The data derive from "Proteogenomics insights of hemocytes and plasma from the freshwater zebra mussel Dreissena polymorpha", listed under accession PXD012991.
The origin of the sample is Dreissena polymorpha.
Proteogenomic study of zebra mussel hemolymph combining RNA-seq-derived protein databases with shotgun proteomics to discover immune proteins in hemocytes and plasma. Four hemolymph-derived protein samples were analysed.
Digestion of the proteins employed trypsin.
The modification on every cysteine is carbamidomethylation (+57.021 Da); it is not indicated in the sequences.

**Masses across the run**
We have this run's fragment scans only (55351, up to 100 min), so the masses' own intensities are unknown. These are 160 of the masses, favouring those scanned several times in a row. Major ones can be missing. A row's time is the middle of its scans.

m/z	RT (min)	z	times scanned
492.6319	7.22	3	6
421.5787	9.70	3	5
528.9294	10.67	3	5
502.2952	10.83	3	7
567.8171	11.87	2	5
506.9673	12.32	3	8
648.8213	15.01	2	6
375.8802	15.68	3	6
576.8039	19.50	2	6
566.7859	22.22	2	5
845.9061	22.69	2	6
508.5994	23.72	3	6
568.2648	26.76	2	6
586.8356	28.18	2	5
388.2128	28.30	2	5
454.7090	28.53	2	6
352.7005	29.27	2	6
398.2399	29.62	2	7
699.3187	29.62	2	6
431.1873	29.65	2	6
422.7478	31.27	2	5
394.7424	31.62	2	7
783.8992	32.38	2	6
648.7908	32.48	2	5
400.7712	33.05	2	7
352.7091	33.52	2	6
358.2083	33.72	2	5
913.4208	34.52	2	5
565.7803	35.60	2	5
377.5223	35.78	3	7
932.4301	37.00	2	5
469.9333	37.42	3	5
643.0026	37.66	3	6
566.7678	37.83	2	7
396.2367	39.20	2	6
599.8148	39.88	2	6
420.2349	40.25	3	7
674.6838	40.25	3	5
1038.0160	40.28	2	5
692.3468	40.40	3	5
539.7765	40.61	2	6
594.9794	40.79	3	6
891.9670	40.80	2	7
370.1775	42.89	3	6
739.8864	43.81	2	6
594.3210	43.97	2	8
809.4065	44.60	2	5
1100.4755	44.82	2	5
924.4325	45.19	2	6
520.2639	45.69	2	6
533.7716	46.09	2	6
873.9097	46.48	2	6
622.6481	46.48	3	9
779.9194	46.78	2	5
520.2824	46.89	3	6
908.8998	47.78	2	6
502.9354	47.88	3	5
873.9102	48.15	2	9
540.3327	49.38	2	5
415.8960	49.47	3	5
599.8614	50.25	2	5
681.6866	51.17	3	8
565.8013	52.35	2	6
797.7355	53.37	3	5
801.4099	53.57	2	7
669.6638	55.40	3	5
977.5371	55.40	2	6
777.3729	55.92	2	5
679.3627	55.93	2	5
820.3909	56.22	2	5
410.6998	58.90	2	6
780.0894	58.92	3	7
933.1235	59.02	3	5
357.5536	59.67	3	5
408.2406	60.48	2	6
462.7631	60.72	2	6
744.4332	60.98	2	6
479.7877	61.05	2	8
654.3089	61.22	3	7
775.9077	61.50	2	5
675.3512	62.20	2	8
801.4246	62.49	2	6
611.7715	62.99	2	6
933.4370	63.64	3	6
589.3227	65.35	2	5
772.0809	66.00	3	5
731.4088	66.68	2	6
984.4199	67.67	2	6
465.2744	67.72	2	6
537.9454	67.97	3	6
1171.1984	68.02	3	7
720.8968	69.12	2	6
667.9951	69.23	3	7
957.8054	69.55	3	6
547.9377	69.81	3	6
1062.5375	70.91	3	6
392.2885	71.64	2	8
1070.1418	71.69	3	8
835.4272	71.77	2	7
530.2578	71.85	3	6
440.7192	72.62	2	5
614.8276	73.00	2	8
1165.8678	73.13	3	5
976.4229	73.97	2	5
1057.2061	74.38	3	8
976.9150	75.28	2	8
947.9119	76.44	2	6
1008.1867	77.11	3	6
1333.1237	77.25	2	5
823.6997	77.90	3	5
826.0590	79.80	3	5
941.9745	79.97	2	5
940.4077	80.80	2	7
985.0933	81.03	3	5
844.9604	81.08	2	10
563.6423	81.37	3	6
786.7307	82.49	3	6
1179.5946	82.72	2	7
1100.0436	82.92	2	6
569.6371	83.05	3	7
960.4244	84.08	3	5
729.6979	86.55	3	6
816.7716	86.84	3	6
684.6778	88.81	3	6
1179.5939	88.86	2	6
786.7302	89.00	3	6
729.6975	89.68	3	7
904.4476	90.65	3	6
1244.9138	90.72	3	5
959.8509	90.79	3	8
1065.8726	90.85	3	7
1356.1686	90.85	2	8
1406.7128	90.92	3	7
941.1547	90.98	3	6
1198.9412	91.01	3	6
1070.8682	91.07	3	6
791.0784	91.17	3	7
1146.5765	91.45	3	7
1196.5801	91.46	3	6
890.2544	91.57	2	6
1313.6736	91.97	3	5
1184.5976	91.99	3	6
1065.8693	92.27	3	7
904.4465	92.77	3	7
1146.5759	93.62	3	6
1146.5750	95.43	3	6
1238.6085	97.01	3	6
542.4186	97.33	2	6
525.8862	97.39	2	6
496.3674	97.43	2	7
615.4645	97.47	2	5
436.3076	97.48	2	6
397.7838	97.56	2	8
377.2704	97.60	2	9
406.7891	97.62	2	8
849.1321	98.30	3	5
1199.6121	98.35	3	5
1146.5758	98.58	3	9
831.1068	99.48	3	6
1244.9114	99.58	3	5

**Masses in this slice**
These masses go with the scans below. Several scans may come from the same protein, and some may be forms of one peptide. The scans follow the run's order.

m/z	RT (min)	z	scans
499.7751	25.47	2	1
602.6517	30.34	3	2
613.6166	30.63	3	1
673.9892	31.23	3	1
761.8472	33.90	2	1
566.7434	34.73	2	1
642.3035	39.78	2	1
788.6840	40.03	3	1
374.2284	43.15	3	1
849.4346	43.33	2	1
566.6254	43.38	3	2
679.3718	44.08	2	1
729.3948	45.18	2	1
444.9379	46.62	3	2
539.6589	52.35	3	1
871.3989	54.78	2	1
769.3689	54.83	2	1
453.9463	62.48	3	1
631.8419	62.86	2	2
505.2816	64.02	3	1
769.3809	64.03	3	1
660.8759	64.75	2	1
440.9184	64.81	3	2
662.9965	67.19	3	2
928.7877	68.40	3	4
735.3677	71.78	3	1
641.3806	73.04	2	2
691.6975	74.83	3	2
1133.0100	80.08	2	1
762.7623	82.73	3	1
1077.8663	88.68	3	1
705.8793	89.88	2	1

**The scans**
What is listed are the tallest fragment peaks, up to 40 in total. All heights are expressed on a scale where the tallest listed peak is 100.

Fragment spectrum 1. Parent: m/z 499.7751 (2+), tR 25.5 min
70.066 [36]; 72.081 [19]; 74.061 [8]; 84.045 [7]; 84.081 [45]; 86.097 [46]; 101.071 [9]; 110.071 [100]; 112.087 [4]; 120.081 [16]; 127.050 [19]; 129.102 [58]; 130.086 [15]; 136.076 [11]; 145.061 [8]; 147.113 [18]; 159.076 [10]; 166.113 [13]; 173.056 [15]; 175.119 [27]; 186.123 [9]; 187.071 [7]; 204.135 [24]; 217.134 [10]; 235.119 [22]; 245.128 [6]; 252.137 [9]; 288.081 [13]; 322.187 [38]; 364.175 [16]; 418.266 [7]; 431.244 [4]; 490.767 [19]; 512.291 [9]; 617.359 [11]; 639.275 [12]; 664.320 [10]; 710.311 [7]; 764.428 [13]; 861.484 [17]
Marked peaks:
147.113  y1 +K
204.135  y2 +G
418.266  y4 +TL
617.359  y6 +AQ
764.428  y7 +F
861.484  y8 +P
431.244  y8^2
235.119  b2 +HP
129.102  y1-18
130.086  y1-17
186.123  y2-18
364.175  b3-18
664.320  b6-18
490.767  p-18^2
217.134  internal-PF-28
245.128  internal-PF
70.066  imm(P)
74.061  imm(T)
84.045  imm(Q-17)
84.081  imm(K-17)
86.097  imm(L/I)
101.071  imm(Q)
110.071  imm(H)
120.081  imm(F)
Putative IDs: {"HPFAQTLGK": "confident, 99%"}
Protein: NADH-ubiquinone oxidoreductase 75 kDa subunit, mitochondrial (DPMN_161257, A0A9D4IPI0)

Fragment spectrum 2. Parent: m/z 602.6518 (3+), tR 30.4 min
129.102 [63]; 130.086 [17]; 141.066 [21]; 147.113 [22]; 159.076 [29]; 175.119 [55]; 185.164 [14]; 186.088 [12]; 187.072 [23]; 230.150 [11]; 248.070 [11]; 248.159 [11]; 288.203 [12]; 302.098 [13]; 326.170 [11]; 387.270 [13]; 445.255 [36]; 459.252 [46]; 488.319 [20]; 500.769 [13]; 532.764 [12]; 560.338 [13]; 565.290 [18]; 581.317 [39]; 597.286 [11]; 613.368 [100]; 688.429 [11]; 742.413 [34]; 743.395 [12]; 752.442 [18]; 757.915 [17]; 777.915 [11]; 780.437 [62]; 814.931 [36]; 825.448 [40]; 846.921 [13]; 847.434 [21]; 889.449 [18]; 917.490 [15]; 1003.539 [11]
Marked peaks:
175.119  y1 +R
288.203  y2 +L
387.270  y3 +V
613.368  y5 +PE
742.413  y6 +E
889.449  y7 +M[+15.9949]
846.921  y14^2
780.437  b7
917.490  b8 +H
459.252  b8^2
532.764  b9^2 +M[+15.9949]
597.286  b10^2 +E
825.448  y7-64
814.931  y14-64^2
752.442  a7
581.317  p-64^3
326.170  internal-PEV
Putative IDs: {"INGRPIEHM[+15.9949]EPEVLR": "confident, 99%"}
Protein: Small ribosomal subunit protein uS9 (DPMN_006283, A0A9D4MRP1)

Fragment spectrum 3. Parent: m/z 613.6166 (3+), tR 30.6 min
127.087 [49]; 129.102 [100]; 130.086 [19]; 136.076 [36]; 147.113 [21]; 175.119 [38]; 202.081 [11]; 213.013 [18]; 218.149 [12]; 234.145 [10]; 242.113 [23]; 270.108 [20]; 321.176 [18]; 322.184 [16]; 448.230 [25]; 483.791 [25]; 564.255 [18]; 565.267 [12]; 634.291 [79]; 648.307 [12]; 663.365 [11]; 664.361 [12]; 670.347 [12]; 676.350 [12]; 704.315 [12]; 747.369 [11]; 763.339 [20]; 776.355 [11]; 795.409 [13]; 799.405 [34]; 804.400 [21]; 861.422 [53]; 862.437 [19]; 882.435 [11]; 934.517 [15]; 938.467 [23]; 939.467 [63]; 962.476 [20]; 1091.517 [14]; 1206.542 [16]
Marked peaks:
175.119  y1 +R
448.230  y3 +SW
634.291  y5 +GE
747.369  y6 +L
804.400  y7 +G
861.422  y8 +G
962.476  y9 +T
1091.517  y10 +E
1206.542  y11 +D
Putative IDs: {"KTDCKDETGGLGESWR": "confident, 99%"}
Protein: F-BAR domain-containing protein (DPMN_011878, A0A9D4N4H7)

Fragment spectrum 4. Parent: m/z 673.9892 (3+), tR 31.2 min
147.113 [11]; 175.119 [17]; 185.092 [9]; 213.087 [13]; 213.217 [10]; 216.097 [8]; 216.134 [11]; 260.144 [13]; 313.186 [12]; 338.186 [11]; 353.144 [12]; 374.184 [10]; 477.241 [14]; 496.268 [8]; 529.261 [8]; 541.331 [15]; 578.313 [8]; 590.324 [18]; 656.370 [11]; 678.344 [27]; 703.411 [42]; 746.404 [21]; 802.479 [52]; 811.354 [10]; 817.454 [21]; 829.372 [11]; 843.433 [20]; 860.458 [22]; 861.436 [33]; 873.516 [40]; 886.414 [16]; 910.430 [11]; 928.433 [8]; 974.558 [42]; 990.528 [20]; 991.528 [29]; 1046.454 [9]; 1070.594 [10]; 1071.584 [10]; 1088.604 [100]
Marked peaks:
147.113  y1 +K
578.313  y5
338.186  y6^2 +P
746.404  y7 +A
861.436  y8 +D
541.331  b5
656.370  b6 +D
886.414  b8 +DD
1046.454  b9 +C
843.433  y8-18
928.433  b17-18^2
529.261  internal-PSESK
Putative IDs: {"KVEAIDDDCLDAPSESKK": "confident, 99%"}
Protein: Endonuclease/exonuclease/phosphatase domain-containing protein (DPMN_046475, A0A9D4D6V4)

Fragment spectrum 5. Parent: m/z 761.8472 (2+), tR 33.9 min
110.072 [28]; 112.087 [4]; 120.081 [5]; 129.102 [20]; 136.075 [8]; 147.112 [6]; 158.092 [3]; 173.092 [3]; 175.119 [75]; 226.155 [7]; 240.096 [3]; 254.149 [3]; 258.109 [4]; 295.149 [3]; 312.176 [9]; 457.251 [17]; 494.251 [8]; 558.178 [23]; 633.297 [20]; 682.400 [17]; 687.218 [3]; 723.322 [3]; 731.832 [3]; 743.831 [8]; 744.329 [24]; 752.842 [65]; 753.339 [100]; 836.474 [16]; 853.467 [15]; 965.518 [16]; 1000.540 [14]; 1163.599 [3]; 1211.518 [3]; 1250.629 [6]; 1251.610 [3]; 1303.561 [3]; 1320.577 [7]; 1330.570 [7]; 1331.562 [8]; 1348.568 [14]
Marked peaks: -
Putative IDs: none found

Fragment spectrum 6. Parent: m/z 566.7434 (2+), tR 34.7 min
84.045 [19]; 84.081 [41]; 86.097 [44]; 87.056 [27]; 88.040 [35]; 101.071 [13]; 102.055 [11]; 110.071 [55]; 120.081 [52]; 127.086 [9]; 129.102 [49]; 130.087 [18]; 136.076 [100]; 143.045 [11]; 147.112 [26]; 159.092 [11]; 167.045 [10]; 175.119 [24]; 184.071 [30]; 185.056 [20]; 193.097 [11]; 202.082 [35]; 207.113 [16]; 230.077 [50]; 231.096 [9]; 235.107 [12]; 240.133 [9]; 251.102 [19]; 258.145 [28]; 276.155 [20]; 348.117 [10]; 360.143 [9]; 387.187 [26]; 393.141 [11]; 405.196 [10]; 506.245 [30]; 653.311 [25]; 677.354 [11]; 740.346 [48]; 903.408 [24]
Marked peaks:
147.112  y1 +K
276.155  y2 +E
405.196  y3 +E
506.245  y4 +T
653.311  y5 +F
740.346  y6 +S
903.408  y7 +Y
230.077  b2 +ND
393.141  b3 +Y
129.102  y1-18
130.087  y1-17
258.145  y2-18
387.187  y3-18
87.056  a1
202.082  a2
207.113  internal-SF-28
231.096  internal-TE
235.107  internal-SF
251.102  internal-YS
84.045  imm(E-18)
84.081  imm(K-17)
88.040  imm(D)
102.055  imm(E)
120.081  imm(F)
136.076  imm(Y)
Putative IDs: {"NDYSFTEEK": "confident, 99%"}
Protein: Endonuclease/exonuclease/phosphatase domain-containing protein (DPMN_046475, A0A9D4D6V4)

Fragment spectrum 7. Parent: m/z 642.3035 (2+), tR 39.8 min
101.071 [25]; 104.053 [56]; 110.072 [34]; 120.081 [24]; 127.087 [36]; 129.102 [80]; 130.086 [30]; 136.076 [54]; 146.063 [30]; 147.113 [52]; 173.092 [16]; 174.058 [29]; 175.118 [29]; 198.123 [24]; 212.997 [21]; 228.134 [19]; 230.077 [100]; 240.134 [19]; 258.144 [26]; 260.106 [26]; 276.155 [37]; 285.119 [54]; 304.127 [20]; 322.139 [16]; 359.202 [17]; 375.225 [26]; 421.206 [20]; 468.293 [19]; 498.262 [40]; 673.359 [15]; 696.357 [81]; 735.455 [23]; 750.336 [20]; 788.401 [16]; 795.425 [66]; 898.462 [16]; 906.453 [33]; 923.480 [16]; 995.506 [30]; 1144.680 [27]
Marked peaks:
147.113  y1 +K
276.155  y2 +E
375.225  y3 +V
696.357  y6 +GTY
795.425  y7 +V
923.480  y8 +Q
230.077  b3 +GGD
129.102  y1-18
130.086  y1-17
258.144  y2-18
906.453  y8-17
228.134  internal-QV
260.106  internal-MQ
304.127  internal-GTY-18
322.139  internal-GTY
421.206  internal-VGTY
101.071  imm(Q)
104.053  imm(M)
136.076  imm(Y)
Putative IDs: {"GGDMQVGTYVEK": "confident, 99%"}
Protein: NADH-ubiquinone oxidoreductase 75 kDa subunit, mitochondrial (DPMN_161257, A0A9D4IPI0)

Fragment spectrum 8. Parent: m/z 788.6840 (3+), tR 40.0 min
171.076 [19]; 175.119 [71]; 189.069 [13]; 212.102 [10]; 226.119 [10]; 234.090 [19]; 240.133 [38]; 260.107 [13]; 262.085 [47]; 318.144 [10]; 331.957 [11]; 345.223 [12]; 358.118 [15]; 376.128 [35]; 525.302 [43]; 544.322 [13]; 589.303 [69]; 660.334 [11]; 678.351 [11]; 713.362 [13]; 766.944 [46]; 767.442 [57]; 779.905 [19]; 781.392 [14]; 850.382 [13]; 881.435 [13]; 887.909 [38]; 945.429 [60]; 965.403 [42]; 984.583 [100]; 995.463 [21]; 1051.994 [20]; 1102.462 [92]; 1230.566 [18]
Marked peaks:
175.119  y1 +R
345.223  y3 +AV
850.382  y7
965.403  y8 +D
1102.462  y9 +H
1230.566  y10 +K
887.909  y15^2
945.429  y16^2 +D
1051.994  y18^2 +NV
262.085  b2 +CT
376.128  b3 +N
358.118  b3-18
234.090  a2
Putative IDs: {"CTNVDSLACLKHDECSEAVR": "confident, 99%"}
Protein: F-BAR domain-containing protein (DPMN_011878, A0A9D4N4H7)

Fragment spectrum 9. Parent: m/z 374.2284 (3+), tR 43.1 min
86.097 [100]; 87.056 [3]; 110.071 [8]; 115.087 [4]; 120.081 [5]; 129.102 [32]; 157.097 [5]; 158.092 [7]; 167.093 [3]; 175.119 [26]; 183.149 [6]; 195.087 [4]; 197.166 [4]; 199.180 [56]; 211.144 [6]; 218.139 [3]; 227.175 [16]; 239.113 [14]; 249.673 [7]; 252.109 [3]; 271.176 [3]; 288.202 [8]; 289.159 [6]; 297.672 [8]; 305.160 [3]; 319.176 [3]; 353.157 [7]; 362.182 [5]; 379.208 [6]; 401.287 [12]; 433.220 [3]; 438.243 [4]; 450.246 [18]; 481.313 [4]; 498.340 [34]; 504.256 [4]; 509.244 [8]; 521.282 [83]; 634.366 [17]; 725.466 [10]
Marked peaks: -
Putative IDs: no confident match

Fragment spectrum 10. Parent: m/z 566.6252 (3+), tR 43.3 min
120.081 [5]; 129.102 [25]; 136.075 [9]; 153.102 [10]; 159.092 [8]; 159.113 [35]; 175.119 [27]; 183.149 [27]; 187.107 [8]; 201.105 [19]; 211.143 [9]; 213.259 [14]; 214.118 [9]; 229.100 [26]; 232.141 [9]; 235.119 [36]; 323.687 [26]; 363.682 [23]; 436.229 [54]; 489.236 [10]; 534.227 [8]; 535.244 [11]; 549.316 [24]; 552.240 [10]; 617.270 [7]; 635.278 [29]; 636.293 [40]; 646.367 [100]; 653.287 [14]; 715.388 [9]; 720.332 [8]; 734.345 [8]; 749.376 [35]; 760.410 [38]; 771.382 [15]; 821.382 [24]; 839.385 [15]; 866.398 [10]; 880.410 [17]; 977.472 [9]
Marked peaks:
175.119  y1 +R
436.229  y3 +FN
549.316  y4 +I
646.367  y5 +P
323.687  y5^2
760.410  y6 +N
187.107  b2 +SV
839.385  b8
720.332  b7-18
821.382  b8-18
159.113  a2
183.149  internal-PI-28
211.143  internal-PI
214.118  internal-VN
235.119  internal-PH
552.240  internal-PHTSE
653.287  internal-PHTSET
120.081  imm(F)
Putative IDs: {"SVPHTSETVNPIFNR": "confident, 99%"}
Protein: Endonuclease/exonuclease/phosphatase domain-containing protein (DPMN_046475, A0A9D4D6V4)
Probable second peptide in the scan: GVPMITTSDGR (2+, m/z 567.28): y2 232.141, y5 535.244, y6 636.293, y7 749.376, y9 977.472

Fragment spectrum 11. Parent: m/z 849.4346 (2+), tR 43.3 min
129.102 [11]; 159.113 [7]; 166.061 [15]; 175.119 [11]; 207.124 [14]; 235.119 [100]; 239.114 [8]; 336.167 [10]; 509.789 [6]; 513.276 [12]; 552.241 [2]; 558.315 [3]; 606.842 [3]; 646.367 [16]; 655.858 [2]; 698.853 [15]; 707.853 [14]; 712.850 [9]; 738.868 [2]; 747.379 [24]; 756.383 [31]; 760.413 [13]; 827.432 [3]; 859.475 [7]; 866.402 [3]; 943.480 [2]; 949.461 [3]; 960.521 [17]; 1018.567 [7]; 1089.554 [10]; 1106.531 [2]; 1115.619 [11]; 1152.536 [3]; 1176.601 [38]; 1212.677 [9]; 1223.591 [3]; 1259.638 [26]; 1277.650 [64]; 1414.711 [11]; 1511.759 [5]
The same neutral mass as scan 10, at another charge and at about the same time. The peaks in common include that scan's y1, y5 and y6.
Marked peaks:
175.119  y1 +R
646.367  y5
760.413  y6 +N
859.475  y7 +V
960.521  y8 +T
1089.554  y9 +E
1176.601  y10 +S
1277.650  y11 +T
1414.711  y12 +H
707.853  y12^2
1511.759  y13 +P
756.383  y13^2
1259.638  y11-18
698.853  y12-18^2
747.379  y13-18^2
159.113  a2
207.124  internal-PH-28
235.119  internal-PH
239.114  internal-HT
336.167  internal-PHT
552.241  internal-PHTSE
Putative IDs: {"SVPHTSETVNPIFNR": "confident, 99%"}
Protein: Endonuclease/exonuclease/phosphatase domain-containing protein (DPMN_046475, A0A9D4D6V4)

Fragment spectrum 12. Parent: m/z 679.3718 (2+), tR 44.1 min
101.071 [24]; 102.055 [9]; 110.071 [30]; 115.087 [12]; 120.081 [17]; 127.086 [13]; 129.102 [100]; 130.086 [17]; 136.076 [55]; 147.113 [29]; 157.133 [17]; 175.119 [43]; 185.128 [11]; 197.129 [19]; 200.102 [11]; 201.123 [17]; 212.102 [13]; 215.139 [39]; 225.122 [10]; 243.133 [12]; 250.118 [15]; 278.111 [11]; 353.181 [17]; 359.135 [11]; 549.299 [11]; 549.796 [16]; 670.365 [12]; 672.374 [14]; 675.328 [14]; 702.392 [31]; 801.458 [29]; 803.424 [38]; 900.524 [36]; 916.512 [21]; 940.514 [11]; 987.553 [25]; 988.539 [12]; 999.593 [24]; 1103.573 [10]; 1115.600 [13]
Marked peaks:
175.119  y1 +R
702.392  y7
801.458  y8 +V
900.524  y9 +V
999.593  y10 +V
212.102  b2 +NP
359.135  b3 +M[+15.9949]
670.365  p-18^2
101.071  imm(Q)
Putative IDs: {"NPM[+15.9949]VVVGSAALQR": "probable, 90%"}
Protein: NADH-ubiquinone oxidoreductase 75 kDa subunit, mitochondrial (DPMN_161257, A0A9D4IPI0)

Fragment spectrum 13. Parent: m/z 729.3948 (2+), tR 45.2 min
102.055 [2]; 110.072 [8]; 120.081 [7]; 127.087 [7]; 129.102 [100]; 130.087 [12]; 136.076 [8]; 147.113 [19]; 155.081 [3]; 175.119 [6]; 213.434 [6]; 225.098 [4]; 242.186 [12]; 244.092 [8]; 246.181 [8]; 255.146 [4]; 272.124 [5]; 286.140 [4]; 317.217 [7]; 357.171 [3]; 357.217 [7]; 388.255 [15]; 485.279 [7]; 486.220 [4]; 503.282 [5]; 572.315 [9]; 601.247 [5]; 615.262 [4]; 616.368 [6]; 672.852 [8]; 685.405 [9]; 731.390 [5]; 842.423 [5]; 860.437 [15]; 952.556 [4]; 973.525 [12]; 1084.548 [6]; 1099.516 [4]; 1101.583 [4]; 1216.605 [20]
Marked peaks:
147.113  y1 +K
246.181  y2 +V
317.217  y3 +A
388.255  y4 +A
503.282  y5 +D
616.368  y6 +I
731.390  y7 +D
860.437  y8 +E
973.525  y9 +I
1101.583  y10 +Q
1216.605  y11 +D
672.852  y12^2 +K
242.186  b2 +LK
357.217  b3 +D
485.279  b4 +Q
842.423  b7 +IED
129.102  y1-18
130.087  y1-17
1084.548  y10-17
244.092  internal-DQ
486.220  internal-DQIE
102.055  imm(E)
Putative IDs: {"LKDQIEDIDAAVK": "confident, 99%"}
Protein: Transcriptional coactivator p15 (PC4) C-terminal domain-containing protein (DPMN_048374, A0A9D4DBH5)

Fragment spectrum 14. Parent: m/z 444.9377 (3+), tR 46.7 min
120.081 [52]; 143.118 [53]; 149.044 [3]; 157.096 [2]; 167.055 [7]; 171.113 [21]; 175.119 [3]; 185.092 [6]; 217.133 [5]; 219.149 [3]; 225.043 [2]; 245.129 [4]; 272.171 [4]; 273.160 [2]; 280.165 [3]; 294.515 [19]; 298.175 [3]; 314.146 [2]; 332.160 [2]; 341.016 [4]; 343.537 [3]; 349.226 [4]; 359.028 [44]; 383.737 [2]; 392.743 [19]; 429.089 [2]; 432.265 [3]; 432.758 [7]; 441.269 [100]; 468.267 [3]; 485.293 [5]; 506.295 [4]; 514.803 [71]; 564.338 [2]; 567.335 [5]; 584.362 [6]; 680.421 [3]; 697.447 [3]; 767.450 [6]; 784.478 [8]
Marked peaks: -
Putative IDs: unknown

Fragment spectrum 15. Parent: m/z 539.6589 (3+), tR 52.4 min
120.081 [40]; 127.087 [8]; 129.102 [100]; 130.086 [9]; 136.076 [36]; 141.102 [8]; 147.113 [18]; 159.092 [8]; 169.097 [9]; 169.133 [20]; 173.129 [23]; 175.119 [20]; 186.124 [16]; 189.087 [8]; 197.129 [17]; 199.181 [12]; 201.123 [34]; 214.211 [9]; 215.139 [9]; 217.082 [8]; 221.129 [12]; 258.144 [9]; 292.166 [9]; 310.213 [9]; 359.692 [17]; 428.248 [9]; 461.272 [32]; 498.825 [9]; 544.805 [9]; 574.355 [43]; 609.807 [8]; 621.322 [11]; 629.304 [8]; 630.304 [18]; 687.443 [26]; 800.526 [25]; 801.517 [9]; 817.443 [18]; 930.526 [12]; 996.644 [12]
Marked peaks:
147.113  y1 +K
461.272  y4 +GKE
574.355  y5 +L
687.443  y6 +L
800.526  y7 +L
996.644  y9 +PV
498.825  y9^2
292.166  b2 +YK
621.322  b5 +LSE
359.692  b6^2 +P
817.443  b7 +V
930.526  b8 +L
129.102  y1-18
130.086  y1-17
258.144  y2-18
169.133  internal-PV-28
173.129  internal-LS-28
186.124  internal-GK
189.087  internal-SE-28
197.129  internal-PV
201.123  internal-LS
217.082  internal-SE
310.213  internal-PVL
428.248  internal-LGKE
136.076  imm(Y)
Putative IDs: {"YKLSEPVLLLGKEK": "confident, 99%"}
Protein: Small ribosomal subunit protein uS9 (DPMN_006283, A0A9D4MRP1)

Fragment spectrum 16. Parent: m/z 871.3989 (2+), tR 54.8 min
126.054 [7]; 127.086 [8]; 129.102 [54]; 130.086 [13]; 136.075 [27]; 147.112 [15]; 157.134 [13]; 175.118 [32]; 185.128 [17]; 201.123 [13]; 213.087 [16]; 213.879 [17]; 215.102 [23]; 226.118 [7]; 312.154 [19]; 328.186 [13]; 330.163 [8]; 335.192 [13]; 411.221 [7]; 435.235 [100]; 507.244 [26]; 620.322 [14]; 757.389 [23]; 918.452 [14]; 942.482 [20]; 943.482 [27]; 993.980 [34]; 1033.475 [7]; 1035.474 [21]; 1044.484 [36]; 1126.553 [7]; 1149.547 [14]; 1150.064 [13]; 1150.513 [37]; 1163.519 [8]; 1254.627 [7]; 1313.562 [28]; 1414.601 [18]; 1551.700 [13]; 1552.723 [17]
Marked peaks:
147.112  y1 +K
335.192  y3 +ST
507.244  y5 +GD
620.322  y6 +L
757.389  y7 +H
1035.474  y9 +YD
1313.562  y11 +YD
1414.601  y12 +T
215.102  b2 +VD
328.186  b3 +L
129.102  y1-18
130.086  y1-17
411.221  b4-18
312.154  internal-DLT-18
330.163  internal-DLT
136.075  imm(Y)
Putative IDs: {"VDLTYDYDHLGDSTK": "confident, 99%"}
Protein: NADH-ubiquinone oxidoreductase 75 kDa subunit, mitochondrial (DPMN_161257, A0A9D4IPI0)

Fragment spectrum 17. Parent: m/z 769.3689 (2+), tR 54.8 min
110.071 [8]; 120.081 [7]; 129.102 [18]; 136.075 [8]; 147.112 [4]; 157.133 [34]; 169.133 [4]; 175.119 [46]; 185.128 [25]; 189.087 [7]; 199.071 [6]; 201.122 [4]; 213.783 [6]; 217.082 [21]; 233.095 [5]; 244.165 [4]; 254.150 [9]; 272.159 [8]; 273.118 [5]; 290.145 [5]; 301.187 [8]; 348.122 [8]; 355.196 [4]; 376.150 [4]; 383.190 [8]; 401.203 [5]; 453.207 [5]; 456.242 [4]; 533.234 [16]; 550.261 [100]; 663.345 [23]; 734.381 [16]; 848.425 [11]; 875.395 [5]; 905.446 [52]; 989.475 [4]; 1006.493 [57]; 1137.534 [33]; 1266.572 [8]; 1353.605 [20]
Marked peaks:
175.119  y1 +R
290.145  y2 +D
453.207  y3 +Y
550.261  y4 +P
663.345  y5 +L
734.381  y6 +A
848.425  y7 +N
905.446  y8 +G
1006.493  y9 +T
1137.534  y10 +M
1266.572  y11 +E
1353.605  y12 +S
185.128  b2 +AL
272.159  b3 +S
401.203  b4 +E
875.395  b9
273.118  y2-17
533.234  y4-17
989.475  y9-17
254.150  b3-18
383.190  b4-18
157.133  a2
244.165  a3
189.087  internal-SE-28
199.071  internal-SE-18
201.122  internal-LS
217.082  internal-SE
233.095  internal-MT
348.122  internal-SEM
376.150  internal-PYD
136.075  imm(Y)
Putative IDs: {"ALSEMTGNALPYDR": "confident, 99%"}
Protein: NADH-ubiquinone oxidoreductase 75 kDa subunit, mitochondrial (DPMN_161257, A0A9D4IPI0)

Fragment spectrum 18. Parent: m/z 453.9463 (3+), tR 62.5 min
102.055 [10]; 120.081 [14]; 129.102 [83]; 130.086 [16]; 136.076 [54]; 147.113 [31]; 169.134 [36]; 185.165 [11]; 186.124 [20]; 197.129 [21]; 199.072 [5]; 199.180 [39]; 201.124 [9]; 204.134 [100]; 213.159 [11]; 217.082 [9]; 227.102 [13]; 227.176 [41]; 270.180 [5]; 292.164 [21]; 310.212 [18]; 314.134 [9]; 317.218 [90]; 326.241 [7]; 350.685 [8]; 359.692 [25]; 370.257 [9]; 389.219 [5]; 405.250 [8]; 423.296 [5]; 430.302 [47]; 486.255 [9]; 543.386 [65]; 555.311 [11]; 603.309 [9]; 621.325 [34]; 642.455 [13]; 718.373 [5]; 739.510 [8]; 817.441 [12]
Compared with scan 15, the neutral mass is about 257.14 Da lighter. Recurring here: scan 15's b2, b5, b6^2, b7 and y1. Moved by the same mass: scan 15's y4 to 204.134 (y2 here), y5 to 317.218 (y3 here), y6 to 430.302 (y4 here), y7 to 543.386 (y5 here), y9 to 739.510 (y7 here).
Marked peaks:
147.113  y1 +K
204.134  y2 +G
317.218  y3 +L
430.302  y4 +L
543.386  y5 +L
642.455  y6 +V
739.510  y7 +P
370.257  y7^2
292.164  b2 +YK
405.250  b3 +L
621.325  b5 +SE
718.373  b6 +P
359.692  b6^2
817.441  b7 +V
129.102  y1-18
130.086  y1-17
186.124  y2-18
603.309  b5-18
350.685  b6-18^2
169.134  internal-PV-28
185.165  internal-VL-28
197.129  internal-PV
199.072  internal-SE-18
199.180  internal-LL-28
201.124  internal-LS
213.159  internal-VL
217.082  internal-SE
227.102  internal-EP
227.176  internal-LL
310.212  internal-PVL
314.134  internal-SEP
326.241  internal-VLL
423.296  internal-PVLL
102.055  imm(E)
136.076  imm(Y)
Putative IDs: {"YKLSEPVLLLGK": "confident, 99%"}
Protein: Small ribosomal subunit protein uS9 (DPMN_006283, A0A9D4MRP1)

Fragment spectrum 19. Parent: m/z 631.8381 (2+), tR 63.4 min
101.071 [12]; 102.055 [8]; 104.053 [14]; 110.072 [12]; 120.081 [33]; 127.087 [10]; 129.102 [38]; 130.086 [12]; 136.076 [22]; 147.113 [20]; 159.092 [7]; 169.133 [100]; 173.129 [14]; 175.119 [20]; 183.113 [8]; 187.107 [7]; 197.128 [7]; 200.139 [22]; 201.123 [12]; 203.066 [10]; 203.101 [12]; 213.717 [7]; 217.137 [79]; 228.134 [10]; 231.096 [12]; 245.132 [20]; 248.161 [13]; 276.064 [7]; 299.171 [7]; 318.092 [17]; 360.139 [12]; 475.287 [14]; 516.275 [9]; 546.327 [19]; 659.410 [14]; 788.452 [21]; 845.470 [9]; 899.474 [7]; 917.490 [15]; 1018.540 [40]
Marked peaks:
147.113  y1 +K
248.161  y2 +T
475.287  y4 +NL
546.327  y5 +A
659.410  y6 +L
788.452  y7 +E
917.490  y8 +E
1018.540  y9 +T
245.132  b2 +LM
129.102  y1-18
130.086  y1-17
899.474  y8-18
217.137  a2
299.171  internal-LAN
360.139  internal-TEE
102.055  imm(E)
104.053  imm(M)
Putative IDs: {"LMTEELANLTK": "confident, 99%"}
Protein: SMC hinge domain-containing protein (DPMN_168913, A0A9D4F629)

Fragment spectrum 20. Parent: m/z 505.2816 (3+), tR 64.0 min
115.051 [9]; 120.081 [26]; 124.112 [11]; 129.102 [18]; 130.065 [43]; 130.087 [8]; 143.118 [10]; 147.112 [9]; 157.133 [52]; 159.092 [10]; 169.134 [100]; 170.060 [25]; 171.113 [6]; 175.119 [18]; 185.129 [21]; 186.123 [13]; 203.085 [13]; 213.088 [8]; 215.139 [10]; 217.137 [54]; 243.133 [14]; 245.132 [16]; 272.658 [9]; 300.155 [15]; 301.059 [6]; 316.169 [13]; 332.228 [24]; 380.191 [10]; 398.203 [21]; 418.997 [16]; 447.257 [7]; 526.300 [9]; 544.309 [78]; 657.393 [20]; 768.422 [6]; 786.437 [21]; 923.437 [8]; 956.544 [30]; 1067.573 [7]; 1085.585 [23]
Marked peaks:
147.112  y1 +K
332.228  y3 +GK
447.257  y4 +D
544.309  y5 +P
272.658  y5^2
657.393  y6 +L
786.437  y7 +E
956.544  y9 +GL
1085.585  y10 +E
245.132  b2 +LM
316.169  b3 +A
1067.573  b10
129.102  y1-18
130.087  y1-17
526.300  y5-18
768.422  y7-18
217.137  a2
143.118  internal-GL-28
157.133  internal-AI-28
171.113  internal-GL
185.129  internal-AI
186.123  internal-GK
203.085  internal-MA
213.088  internal-PD
215.139  internal-IE-28
243.133  internal-IE
300.155  internal-IEG
398.203  internal-PDGK
Putative IDs: {"LMAIEGLELPDGKK": "confident, 99%"}
Protein: Endonuclease/exonuclease/phosphatase domain-containing protein (DPMN_046475, A0A9D4D6V4)

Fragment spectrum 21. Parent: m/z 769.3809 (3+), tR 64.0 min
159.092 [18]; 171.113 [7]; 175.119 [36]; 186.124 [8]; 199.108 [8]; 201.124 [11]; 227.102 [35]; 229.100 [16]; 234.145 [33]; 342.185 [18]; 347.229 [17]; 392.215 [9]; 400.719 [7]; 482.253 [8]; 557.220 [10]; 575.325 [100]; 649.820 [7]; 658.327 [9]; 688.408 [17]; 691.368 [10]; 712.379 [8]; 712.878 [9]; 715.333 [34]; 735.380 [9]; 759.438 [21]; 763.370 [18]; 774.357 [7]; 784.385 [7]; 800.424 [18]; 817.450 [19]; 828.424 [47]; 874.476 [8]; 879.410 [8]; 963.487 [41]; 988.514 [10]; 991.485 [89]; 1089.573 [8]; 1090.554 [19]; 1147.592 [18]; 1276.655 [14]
Marked peaks:
234.145  y2 +SK
347.229  y3 +I
575.325  y5 +PM
688.408  y6 +I
759.438  y7 +A
874.476  y8 +D
988.514  y9 +N
1089.573  y10 +T
658.327  y12^2 +PE
715.333  b6
828.424  b7 +I
991.485  b8 +Y
774.357  b13^2
649.820  y12-17^2
201.124  a2
800.424  a7
963.487  a8
763.370  p-18^3
199.108  internal-PE-28
227.102  internal-PE
229.100  internal-PM
342.185  internal-IPM
557.220  internal-PETND
Putative IDs: {"LDNRDTIYPETNDAIPMISK": "confident, 99%"}
Protein: SMC hinge domain-containing protein (DPMN_168913, A0A9D4F629)

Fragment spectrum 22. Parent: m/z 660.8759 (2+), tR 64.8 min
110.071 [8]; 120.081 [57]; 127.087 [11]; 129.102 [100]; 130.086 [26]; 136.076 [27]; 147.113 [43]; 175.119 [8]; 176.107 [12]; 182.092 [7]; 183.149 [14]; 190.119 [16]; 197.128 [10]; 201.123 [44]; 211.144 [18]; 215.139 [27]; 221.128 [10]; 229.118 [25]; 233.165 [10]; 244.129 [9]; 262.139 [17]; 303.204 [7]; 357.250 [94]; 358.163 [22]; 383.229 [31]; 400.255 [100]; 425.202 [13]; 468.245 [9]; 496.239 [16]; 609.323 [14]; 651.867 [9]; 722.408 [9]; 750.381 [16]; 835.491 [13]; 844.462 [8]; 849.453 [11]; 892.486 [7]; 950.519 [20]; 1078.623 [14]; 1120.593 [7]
Marked peaks:
147.113  y1 +K
262.139  y2 +D
425.202  y3 +Y
496.239  y4 +A
609.323  y5 +L
722.408  y6 +L
835.491  y7 +L
950.519  y8 +D
129.102  y1-18
130.086  y1-17
244.129  y2-18
468.245  b4-18
215.139  a2
651.867  p-18^2
136.076  imm(Y)
Putative IDs: {"EIKDLLLAYDK": "confident, 99%"}
Protein: Small ribosomal subunit protein uS9 (DPMN_006283, A0A9D4MRP1)

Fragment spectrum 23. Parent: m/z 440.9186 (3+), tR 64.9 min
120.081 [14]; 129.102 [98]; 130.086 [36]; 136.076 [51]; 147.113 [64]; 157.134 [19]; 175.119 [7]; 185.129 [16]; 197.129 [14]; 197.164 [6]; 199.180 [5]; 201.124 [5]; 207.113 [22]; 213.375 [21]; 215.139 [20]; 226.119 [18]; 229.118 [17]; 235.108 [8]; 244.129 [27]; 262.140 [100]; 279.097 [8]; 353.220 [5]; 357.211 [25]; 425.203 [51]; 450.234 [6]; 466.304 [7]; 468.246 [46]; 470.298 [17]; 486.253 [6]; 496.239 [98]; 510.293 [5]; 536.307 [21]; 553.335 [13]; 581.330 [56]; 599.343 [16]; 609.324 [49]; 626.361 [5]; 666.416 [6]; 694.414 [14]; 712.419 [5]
Same neutral mass as scan 22, at another charge and at about the same time. Shared peaks include scan 22's y1, y2, y3, y4 and y5.
Marked peaks:
147.113  y1 +K
262.140  y2 +D
425.203  y3 +Y
496.239  y4 +A
609.324  y5 +L
486.253  b4
599.343  b5 +L
712.419  b6 +L
129.102  y1-18
130.086  y1-17
244.129  y2-18
353.220  b3-18
468.246  b4-18
581.330  b5-18
694.414  b6-18
215.139  a2
157.134  internal-LA-28
185.129  internal-LA
201.124  internal-DL-28
207.113  internal-AY-28
229.118  internal-DL
235.108  internal-AY
279.097  internal-YD
357.211  internal-IKD
470.298  internal-IKDL
136.076  imm(Y)
Putative IDs: {"EIKDLLLAYDK": "confident, 99%"}
Protein: Small ribosomal subunit protein uS9 (DPMN_006283, A0A9D4MRP1)

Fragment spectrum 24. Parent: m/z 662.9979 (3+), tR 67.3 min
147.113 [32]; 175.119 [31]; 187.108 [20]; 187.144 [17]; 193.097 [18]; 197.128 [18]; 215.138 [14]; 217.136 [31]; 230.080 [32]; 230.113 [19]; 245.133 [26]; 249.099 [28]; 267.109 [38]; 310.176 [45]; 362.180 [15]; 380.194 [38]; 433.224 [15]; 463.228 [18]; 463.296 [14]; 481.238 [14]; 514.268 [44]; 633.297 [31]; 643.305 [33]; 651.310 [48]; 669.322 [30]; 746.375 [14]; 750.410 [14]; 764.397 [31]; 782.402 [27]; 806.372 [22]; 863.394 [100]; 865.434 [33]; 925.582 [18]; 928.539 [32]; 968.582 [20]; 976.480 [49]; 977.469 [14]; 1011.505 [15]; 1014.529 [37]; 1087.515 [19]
Marked peaks:
147.113  y1 +K
310.176  y2 +Y
514.268  y4 +GF
643.305  y5 +E
806.372  y6 +Y
863.394  y7 +G
976.480  y8 +L
267.109  b2 +EH
380.194  b3 +L
481.238  b4 +T
669.322  b6 +ST
782.402  b7 +L
1011.505  b9 +TQ
1087.515  y9-17
249.099  b2-18
362.180  b3-18
463.228  b4-18
651.310  b6-18
764.397  b7-18
865.434  b8-18
433.224  b8-18^2
187.144  internal-LT-28
197.128  internal-LT-18
215.138  internal-LT
230.113  internal-TQ
Putative IDs: {"EHLTSTLTQLGYEGFYK": "confident, 99%"}
Protein: Endonuclease/exonuclease/phosphatase domain-containing protein (DPMN_046475, A0A9D4D6V4)

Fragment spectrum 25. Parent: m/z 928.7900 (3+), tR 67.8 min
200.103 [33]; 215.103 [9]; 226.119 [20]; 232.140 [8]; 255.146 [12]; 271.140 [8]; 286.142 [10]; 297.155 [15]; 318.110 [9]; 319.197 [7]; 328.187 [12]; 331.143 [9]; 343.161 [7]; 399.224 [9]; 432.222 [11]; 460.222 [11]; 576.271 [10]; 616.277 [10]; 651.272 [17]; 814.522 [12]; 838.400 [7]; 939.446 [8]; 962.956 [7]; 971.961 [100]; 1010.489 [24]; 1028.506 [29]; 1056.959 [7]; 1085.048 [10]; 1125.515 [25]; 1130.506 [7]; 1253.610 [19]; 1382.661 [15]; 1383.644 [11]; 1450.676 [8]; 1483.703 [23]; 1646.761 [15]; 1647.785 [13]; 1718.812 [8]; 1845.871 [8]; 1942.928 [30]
Marked peaks:
232.140  y2 +GR
576.271  y5 +NTE
838.400  y7 +YV
939.446  y8 +T
1010.489  y9 +A
1125.515  y10 +D
1253.610  y11 +K
1382.661  y12 +E
1483.703  y13 +T
1646.761  y14 +Y
1942.928  y18
971.961  y18^2
1028.506  y19^2 +L
1085.048  y20^2 +I
200.103  b3 +GAA
331.143  b4 +M
616.277  b7 +ADV
962.956  y18-18^2
215.103  internal-DV
226.119  internal-PGA
297.155  internal-PGAA
318.110  internal-MAD
328.187  internal-DVI
399.224  internal-ADVI
460.222  internal-PGAAY
Putative IDs: {"GAAMADVILPGAAYTEKDATYVNTEGR": "confident, 99%"}
Protein: NADH-ubiquinone oxidoreductase 75 kDa subunit, mitochondrial (DPMN_161257, A0A9D4IPI0)

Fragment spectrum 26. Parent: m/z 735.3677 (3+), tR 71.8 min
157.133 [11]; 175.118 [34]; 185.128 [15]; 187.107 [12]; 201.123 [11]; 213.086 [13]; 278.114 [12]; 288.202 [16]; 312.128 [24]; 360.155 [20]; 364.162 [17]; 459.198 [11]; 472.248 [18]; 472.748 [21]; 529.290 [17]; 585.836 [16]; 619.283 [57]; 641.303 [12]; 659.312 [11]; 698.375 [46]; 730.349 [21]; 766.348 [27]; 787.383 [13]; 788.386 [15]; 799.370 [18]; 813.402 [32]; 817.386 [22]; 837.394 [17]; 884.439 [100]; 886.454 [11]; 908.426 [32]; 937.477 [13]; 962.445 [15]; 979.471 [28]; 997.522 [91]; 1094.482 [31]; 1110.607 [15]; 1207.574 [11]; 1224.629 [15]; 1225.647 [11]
Marked peaks:
175.118  y1 +R
288.202  y2 +L
698.375  y5 +CHL
813.402  y6 +D
884.439  y7 +A
997.522  y8 +L
1110.607  y9 +I
312.128  b3 +SSH
459.198  b4 +F
659.312  b6 +SL
730.349  b7 +A
817.386  b8 +S
1094.482  b10 +YN
1207.574  b11 +I
641.303  b6-18
799.370  b8-18
157.133  internal-LA-28
185.128  internal-LA
201.123  internal-SL
278.114  internal-YN
Putative IDs: {"SSHFSLASYNILADCHLLR": "confident, 99%"}
Protein: Endonuclease/exonuclease/phosphatase domain-containing protein (DPMN_046475, A0A9D4D6V4)
Probable second peptide in the scan: ETFLAAAFPSACGK (2+, m/z 735.36): y3 364.162, y6 619.283, y7 766.348, y8 837.394, y9 908.426

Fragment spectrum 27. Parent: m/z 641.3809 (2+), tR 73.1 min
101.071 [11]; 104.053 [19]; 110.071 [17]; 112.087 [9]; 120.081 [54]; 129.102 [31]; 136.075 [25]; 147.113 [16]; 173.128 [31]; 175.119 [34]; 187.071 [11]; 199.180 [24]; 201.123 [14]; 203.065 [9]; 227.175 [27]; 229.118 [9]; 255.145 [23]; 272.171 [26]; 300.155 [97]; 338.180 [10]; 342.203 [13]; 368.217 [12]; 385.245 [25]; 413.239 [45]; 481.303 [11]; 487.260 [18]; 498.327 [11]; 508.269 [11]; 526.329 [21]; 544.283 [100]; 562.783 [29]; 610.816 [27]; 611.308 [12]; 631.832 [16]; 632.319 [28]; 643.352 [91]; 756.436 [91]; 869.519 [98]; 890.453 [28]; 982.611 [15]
Marked peaks:
175.119  y1 +R
272.171  y2 +P
487.260  y4 +TN
544.283  y5 +G
643.352  y6 +V
756.436  y7 +L
869.519  y8 +L
982.611  y9 +I
187.071  b2 +AD
300.155  b3 +L
413.239  b4 +I
255.145  y2-17
385.245  a4
199.180  internal-LI-28
201.123  internal-DL-28
227.175  internal-LI
229.118  internal-DL
342.203  internal-DLI
112.087  imm(R-17)
Putative IDs: {"ADLILLVGTNPR": "confident, 99%"}
Protein: NADH-ubiquinone oxidoreductase 75 kDa subunit, mitochondrial (DPMN_161257, A0A9D4IPI0)

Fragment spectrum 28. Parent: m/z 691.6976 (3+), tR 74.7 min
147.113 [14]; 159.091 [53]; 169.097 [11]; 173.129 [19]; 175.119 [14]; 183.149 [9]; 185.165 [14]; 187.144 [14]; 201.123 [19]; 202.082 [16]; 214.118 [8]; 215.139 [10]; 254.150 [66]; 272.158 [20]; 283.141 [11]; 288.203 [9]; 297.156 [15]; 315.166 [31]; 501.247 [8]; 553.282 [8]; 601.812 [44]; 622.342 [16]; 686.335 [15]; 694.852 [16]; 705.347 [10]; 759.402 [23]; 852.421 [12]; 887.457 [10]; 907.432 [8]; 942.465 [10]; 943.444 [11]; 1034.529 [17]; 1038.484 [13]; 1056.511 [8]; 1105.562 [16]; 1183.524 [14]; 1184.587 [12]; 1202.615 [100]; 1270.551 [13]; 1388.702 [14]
Marked peaks:
147.113  y1 +K
622.342  y6
759.402  y7 +H
887.457  y8 +Q
1034.529  y9 +F
1105.562  y10 +A
553.282  y10^2
1202.615  y11 +P
601.812  y11^2
1388.702  y12 +W
694.852  y12^2
272.158  b3 +ASL
907.432  b17^2
1184.587  y11-18
686.335  y12-17^2
254.150  b3-18
169.097  internal-PA
173.129  internal-SL-28
201.123  internal-SL
202.082  internal-NS
214.118  internal-VN
297.156  internal-NSL-18
315.166  internal-NSL
501.247  internal-NSLW
159.091  imm(W)
Putative IDs: {"ASLVNSLWPAFQHTSSSLK": "confident, 99%"}
Protein: Endonuclease/exonuclease/phosphatase domain-containing protein (DPMN_046475, A0A9D4D6V4)

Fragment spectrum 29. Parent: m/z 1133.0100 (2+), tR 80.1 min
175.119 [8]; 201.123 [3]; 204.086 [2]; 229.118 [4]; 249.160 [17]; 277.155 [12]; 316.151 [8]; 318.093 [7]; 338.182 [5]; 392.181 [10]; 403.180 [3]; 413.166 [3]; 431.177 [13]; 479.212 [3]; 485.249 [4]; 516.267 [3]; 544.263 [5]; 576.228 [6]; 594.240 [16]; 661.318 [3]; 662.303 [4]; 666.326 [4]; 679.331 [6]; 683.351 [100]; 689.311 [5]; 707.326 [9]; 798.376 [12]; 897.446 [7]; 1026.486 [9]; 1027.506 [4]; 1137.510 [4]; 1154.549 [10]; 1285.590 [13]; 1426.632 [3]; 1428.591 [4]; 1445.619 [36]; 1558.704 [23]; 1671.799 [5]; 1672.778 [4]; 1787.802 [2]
Marked peaks:
175.119  y1 +R
338.182  y2 +Y
485.249  y3 +F
683.351  y5 +PT
798.376  y6 +D
897.446  y7 +V
1026.486  y8 +E
1154.549  y9 +Q
1285.590  y10 +M
1445.619  y11 +C
1558.704  y12 +I
1671.799  y13 +I
277.155  b2 +YL
392.181  b3 +D
479.212  b4 +S
594.240  b5 +D
707.326  b6 +I
666.326  y5-17
1137.510  y9-17
1428.591  y11-17
576.228  b5-18
689.311  b6-18
249.160  a2
679.331  a6
201.123  internal-LD-28
229.118  internal-LD
316.151  internal-LDS
318.093  internal-DSD
431.177  internal-LDSD
Putative IDs: {"YLDSDIICMQEVDPTFYR": "confident, 99%"}
Protein: Endonuclease/exonuclease/phosphatase domain-containing protein (DPMN_046475, A0A9D4D6V4)

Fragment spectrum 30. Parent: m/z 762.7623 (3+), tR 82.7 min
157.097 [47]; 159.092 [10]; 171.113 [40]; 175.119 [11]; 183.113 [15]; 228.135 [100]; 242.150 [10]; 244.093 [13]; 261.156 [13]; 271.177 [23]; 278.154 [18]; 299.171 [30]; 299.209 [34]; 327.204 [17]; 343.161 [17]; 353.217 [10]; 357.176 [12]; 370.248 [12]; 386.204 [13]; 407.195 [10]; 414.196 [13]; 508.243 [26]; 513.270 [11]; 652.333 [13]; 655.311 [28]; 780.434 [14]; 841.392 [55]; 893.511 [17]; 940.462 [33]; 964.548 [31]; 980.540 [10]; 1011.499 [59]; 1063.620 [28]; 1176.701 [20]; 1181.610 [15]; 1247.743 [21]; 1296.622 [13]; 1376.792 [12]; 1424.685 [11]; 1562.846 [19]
Marked peaks:
261.156  y2 +NK
652.333  y5 +DYL
780.434  y6 +K
893.511  y7 +L
964.548  y8 +A
1063.620  y9 +V
1176.701  y10 +L
1247.743  y11 +A
1376.792  y12 +E
1562.846  y14 +DA
980.540  y19^2
171.113  b2 +VA
228.135  b3 +G
327.204  b4 +V
299.209  a4
299.171  internal-AGVA
Putative IDs: {"VAGVAGGLVDAEALVALKDYLNK": "confident, 99%"}
Protein: NADH-ubiquinone oxidoreductase 75 kDa subunit, mitochondrial (DPMN_161257, A0A9D4IPI0)
Probable second peptide in the scan: VGADGLAVWFTEMK (2+, m/z 762.38): b2 157.097, y2 278.154, b4 343.161, y3 407.195, y4 508.243, b6 513.270, y5 655.311, y6 841.392, y7 940.462, y8 1011.499, y10 1181.610, y13 1424.685

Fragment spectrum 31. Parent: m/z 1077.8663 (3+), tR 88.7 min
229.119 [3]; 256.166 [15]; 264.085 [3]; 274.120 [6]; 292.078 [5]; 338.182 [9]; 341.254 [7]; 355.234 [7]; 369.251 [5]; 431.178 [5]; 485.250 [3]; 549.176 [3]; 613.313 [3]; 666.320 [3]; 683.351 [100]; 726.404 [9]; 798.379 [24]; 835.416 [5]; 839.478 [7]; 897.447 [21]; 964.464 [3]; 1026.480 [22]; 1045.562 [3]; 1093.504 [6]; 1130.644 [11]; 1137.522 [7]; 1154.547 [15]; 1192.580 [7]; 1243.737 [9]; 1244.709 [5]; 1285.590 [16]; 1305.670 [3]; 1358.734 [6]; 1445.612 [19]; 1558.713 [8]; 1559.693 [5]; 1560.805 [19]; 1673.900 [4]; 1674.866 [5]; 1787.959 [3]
Compared with scan 29, this peptide measures about 966.57 Da heavier. Recurring here: that scan's y5, y6, y7, y8, y9, y10, y11 and y12. Moved by the same mass: scan 29's b2 to 1243.737 (b11 here), b5 to 1560.805 (b14 here), b6 to 1673.900 (b15 here).
Marked peaks:
338.182  y2 +YR
485.250  y3 +F
683.351  y5 +PT
798.379  y6 +D
897.447  y7 +V
1026.480  y8 +E
1154.547  y9 +Q
1285.590  y10 +M
1445.612  y11 +C
1558.713  y12 +I
256.166  b3 +LAA
369.251  b4 +I
726.404  b7 +VEE
839.478  b8 +L
1130.644  b10 +KY
1243.737  b11 +L
1560.805  b14 +DSD
1673.900  b15 +I
666.320  y5-17
1137.522  y9-17
341.254  a4
229.119  internal-VE
264.085  internal-CM-28
274.120  internal-IC
292.078  internal-CM
355.234  internal-AAIV
431.178  internal-LDSD
549.176  internal-CMQE
Putative IDs: {"LAAIVEELKYLDSDIICMQEVDPTFYR": "confident, 99%"}
Protein: Endonuclease/exonuclease/phosphatase domain-containing protein (DPMN_046475, A0A9D4D6V4)

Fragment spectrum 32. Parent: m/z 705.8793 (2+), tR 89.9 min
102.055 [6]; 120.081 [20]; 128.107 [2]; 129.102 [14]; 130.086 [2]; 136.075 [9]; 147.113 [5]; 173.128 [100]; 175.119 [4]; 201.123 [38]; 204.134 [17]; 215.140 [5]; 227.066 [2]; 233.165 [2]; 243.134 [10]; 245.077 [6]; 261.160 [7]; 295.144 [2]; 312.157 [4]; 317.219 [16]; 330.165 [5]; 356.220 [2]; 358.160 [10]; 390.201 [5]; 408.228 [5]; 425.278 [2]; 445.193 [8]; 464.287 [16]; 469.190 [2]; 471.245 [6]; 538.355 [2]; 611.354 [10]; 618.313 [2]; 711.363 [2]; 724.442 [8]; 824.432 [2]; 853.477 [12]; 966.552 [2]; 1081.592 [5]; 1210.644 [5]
Marked peaks:
147.113  y1 +K
204.134  y2 +G
317.219  y3 +L
464.287  y4 +F
611.354  y5 +F
724.442  y6 +L
853.477  y7 +E
1081.592  y9 +DI
1210.644  y10 +E
201.123  b2 +SL
330.165  b3 +E
445.193  b4 +D
129.102  y1-18
130.086  y1-17
312.157  b3-18
173.128  a2
215.140  internal-LE-28
227.066  internal-ED-18
233.165  internal-LF-28
243.134  internal-LE
245.077  internal-ED
261.160  internal-LF
295.144  internal-FF
356.220  internal-IEL
358.160  internal-LED
390.201  internal-ELF
408.228  internal-LFF
471.245  internal-LEDI
102.055  imm(E)
120.081  imm(F)
Putative IDs: {"SLEDIELFFLGK": "confident, 99%"}
Protein: Major facilitator superfamily (MFS) profile domain-containing protein (DPMN_067262, A0A9D3YXN9)

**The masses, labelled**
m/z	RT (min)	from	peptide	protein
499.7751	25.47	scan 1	HPFAQTLGK	NADH-ubiquinone oxidoreductase 75 kDa subunit, mitochondrial (A0A9D4IPI0)
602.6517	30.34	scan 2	INGRPIEHM[+15.9949]EPEVLR	Small ribosomal subunit protein uS9 (A0A9D4MRP1)
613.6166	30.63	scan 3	KTDCKDETGGLGESWR	F-BAR domain-containing protein (A0A9D4N4H7)
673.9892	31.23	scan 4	KVEAIDDDCLDAPSESKK	Endonuclease/exonuclease/phosphatase domain-containing protein (A0A9D4D6V4)
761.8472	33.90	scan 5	unknown	-
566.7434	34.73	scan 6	NDYSFTEEK	Endonuclease/exonuclease/phosphatase domain-containing protein (A0A9D4D6V4)
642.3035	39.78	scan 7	GGDMQVGTYVEK	NADH-ubiquinone oxidoreductase 75 kDa subunit, mitochondrial (A0A9D4IPI0)
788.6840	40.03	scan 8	CTNVDSLACLKHDECSEAVR	F-BAR domain-containing protein (A0A9D4N4H7)
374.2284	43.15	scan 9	unknown	-
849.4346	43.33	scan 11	SVPHTSETVNPIFNR	Endonuclease/exonuclease/phosphatase domain-containing protein (A0A9D4D6V4)
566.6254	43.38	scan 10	SVPHTSETVNPIFNR	Endonuclease/exonuclease/phosphatase domain-containing protein (A0A9D4D6V4)
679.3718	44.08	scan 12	NPM[+15.9949]VVVGSAALQR	NADH-ubiquinone oxidoreductase 75 kDa subunit, mitochondrial (A0A9D4IPI0)
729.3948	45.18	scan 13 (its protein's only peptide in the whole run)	LKDQIEDIDAAVK	Transcriptional coactivator p15 (PC4) C-terminal domain-containing protein (A0A9D4DBH5) (rests on one peptide)
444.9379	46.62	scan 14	unknown	-
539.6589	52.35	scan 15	YKLSEPVLLLGKEK	Small ribosomal subunit protein uS9 (A0A9D4MRP1)
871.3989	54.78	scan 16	VDLTYDYDHLGDSTK	NADH-ubiquinone oxidoreductase 75 kDa subunit, mitochondrial (A0A9D4IPI0)
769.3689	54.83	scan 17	ALSEMTGNALPYDR	NADH-ubiquinone oxidoreductase 75 kDa subunit, mitochondrial (A0A9D4IPI0)
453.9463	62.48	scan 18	YKLSEPVLLLGK	Small ribosomal subunit protein uS9 (A0A9D4MRP1)
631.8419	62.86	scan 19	LMTEELANLTK	SMC hinge domain-containing protein (A0A9D4F629)
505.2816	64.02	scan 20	LMAIEGLELPDGKK	Endonuclease/exonuclease/phosphatase domain-containing protein (A0A9D4D6V4)
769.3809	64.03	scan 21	LDNRDTIYPETNDAIPMISK	SMC hinge domain-containing protein (A0A9D4F629)
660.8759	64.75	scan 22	EIKDLLLAYDK	Small ribosomal subunit protein uS9 (A0A9D4MRP1)
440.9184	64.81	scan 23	EIKDLLLAYDK	Small ribosomal subunit protein uS9 (A0A9D4MRP1)
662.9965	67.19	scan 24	EHLTSTLTQLGYEGFYK	Endonuclease/exonuclease/phosphatase domain-containing protein (A0A9D4D6V4)
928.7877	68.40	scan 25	GAAMADVILPGAAYTEKDATYVNTEGR	NADH-ubiquinone oxidoreductase 75 kDa subunit, mitochondrial (A0A9D4IPI0)
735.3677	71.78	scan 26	SSHFSLASYNILADCHLLR	Endonuclease/exonuclease/phosphatase domain-containing protein (A0A9D4D6V4)
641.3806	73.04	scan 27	ADLILLVGTNPR	NADH-ubiquinone oxidoreductase 75 kDa subunit, mitochondrial (A0A9D4IPI0)
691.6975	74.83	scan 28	ASLVNSLWPAFQHTSSSLK	Endonuclease/exonuclease/phosphatase domain-containing protein (A0A9D4D6V4)
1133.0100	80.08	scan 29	YLDSDIICMQEVDPTFYR	Endonuclease/exonuclease/phosphatase domain-containing protein (A0A9D4D6V4)
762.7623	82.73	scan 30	VAGVAGGLVDAEALVALKDYLNK	NADH-ubiquinone oxidoreductase 75 kDa subunit, mitochondrial (A0A9D4IPI0)
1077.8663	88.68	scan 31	LAAIVEELKYLDSDIICMQEVDPTFYR	Endonuclease/exonuclease/phosphatase domain-containing protein (A0A9D4D6V4)
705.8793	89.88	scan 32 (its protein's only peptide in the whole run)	SLEDIELFFLGK	Major facilitator superfamily (MFS) profile domain-containing protein (A0A9D3YXN9) (rests on one peptide)

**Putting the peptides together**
- Scans 1, 7, 12, 16, 17, 25, 27 and 30: 8 peptides of NADH-ubiquinone oxidoreductase 75 kDa subunit, mitochondrial (DPMN_161257, A0A9D4IPI0). These scans cover residues 205-216, 342-364, 401-412, 440-454, 464-472, 475-487, 580-606 and 629-642 of its 722 residues.
- Scans 2, 15, 18, 22 and 23: 4 peptides of Small ribosomal subunit protein uS9 (DPMN_006283, A0A9D4MRP1). These scans cover residues 34-62 and 107-117 of its 146 residues.
- Scans 3 and 8: 2 peptides of F-BAR domain-containing protein (DPMN_011878, A0A9D4N4H7). These scans cover residues 63-78 and 236-255 of its 347 residues.
- Scans 4, 6, 10, 11, 20, 24, 26, 28, 29 and 31: 9 peptides of Endonuclease/exonuclease/phosphatase domain-containing protein (DPMN_046475, A0A9D4D6V4). These scans cover residues 622-639, 680-694, 709-736, 744-787 and 933-965 of its 1039 residues.
- Scans 19 and 21: 2 peptides of SMC hinge domain-containing protein (DPMN_168913, A0A9D4F629). These scans cover residues 406-425 and 511-521 of its 947 residues.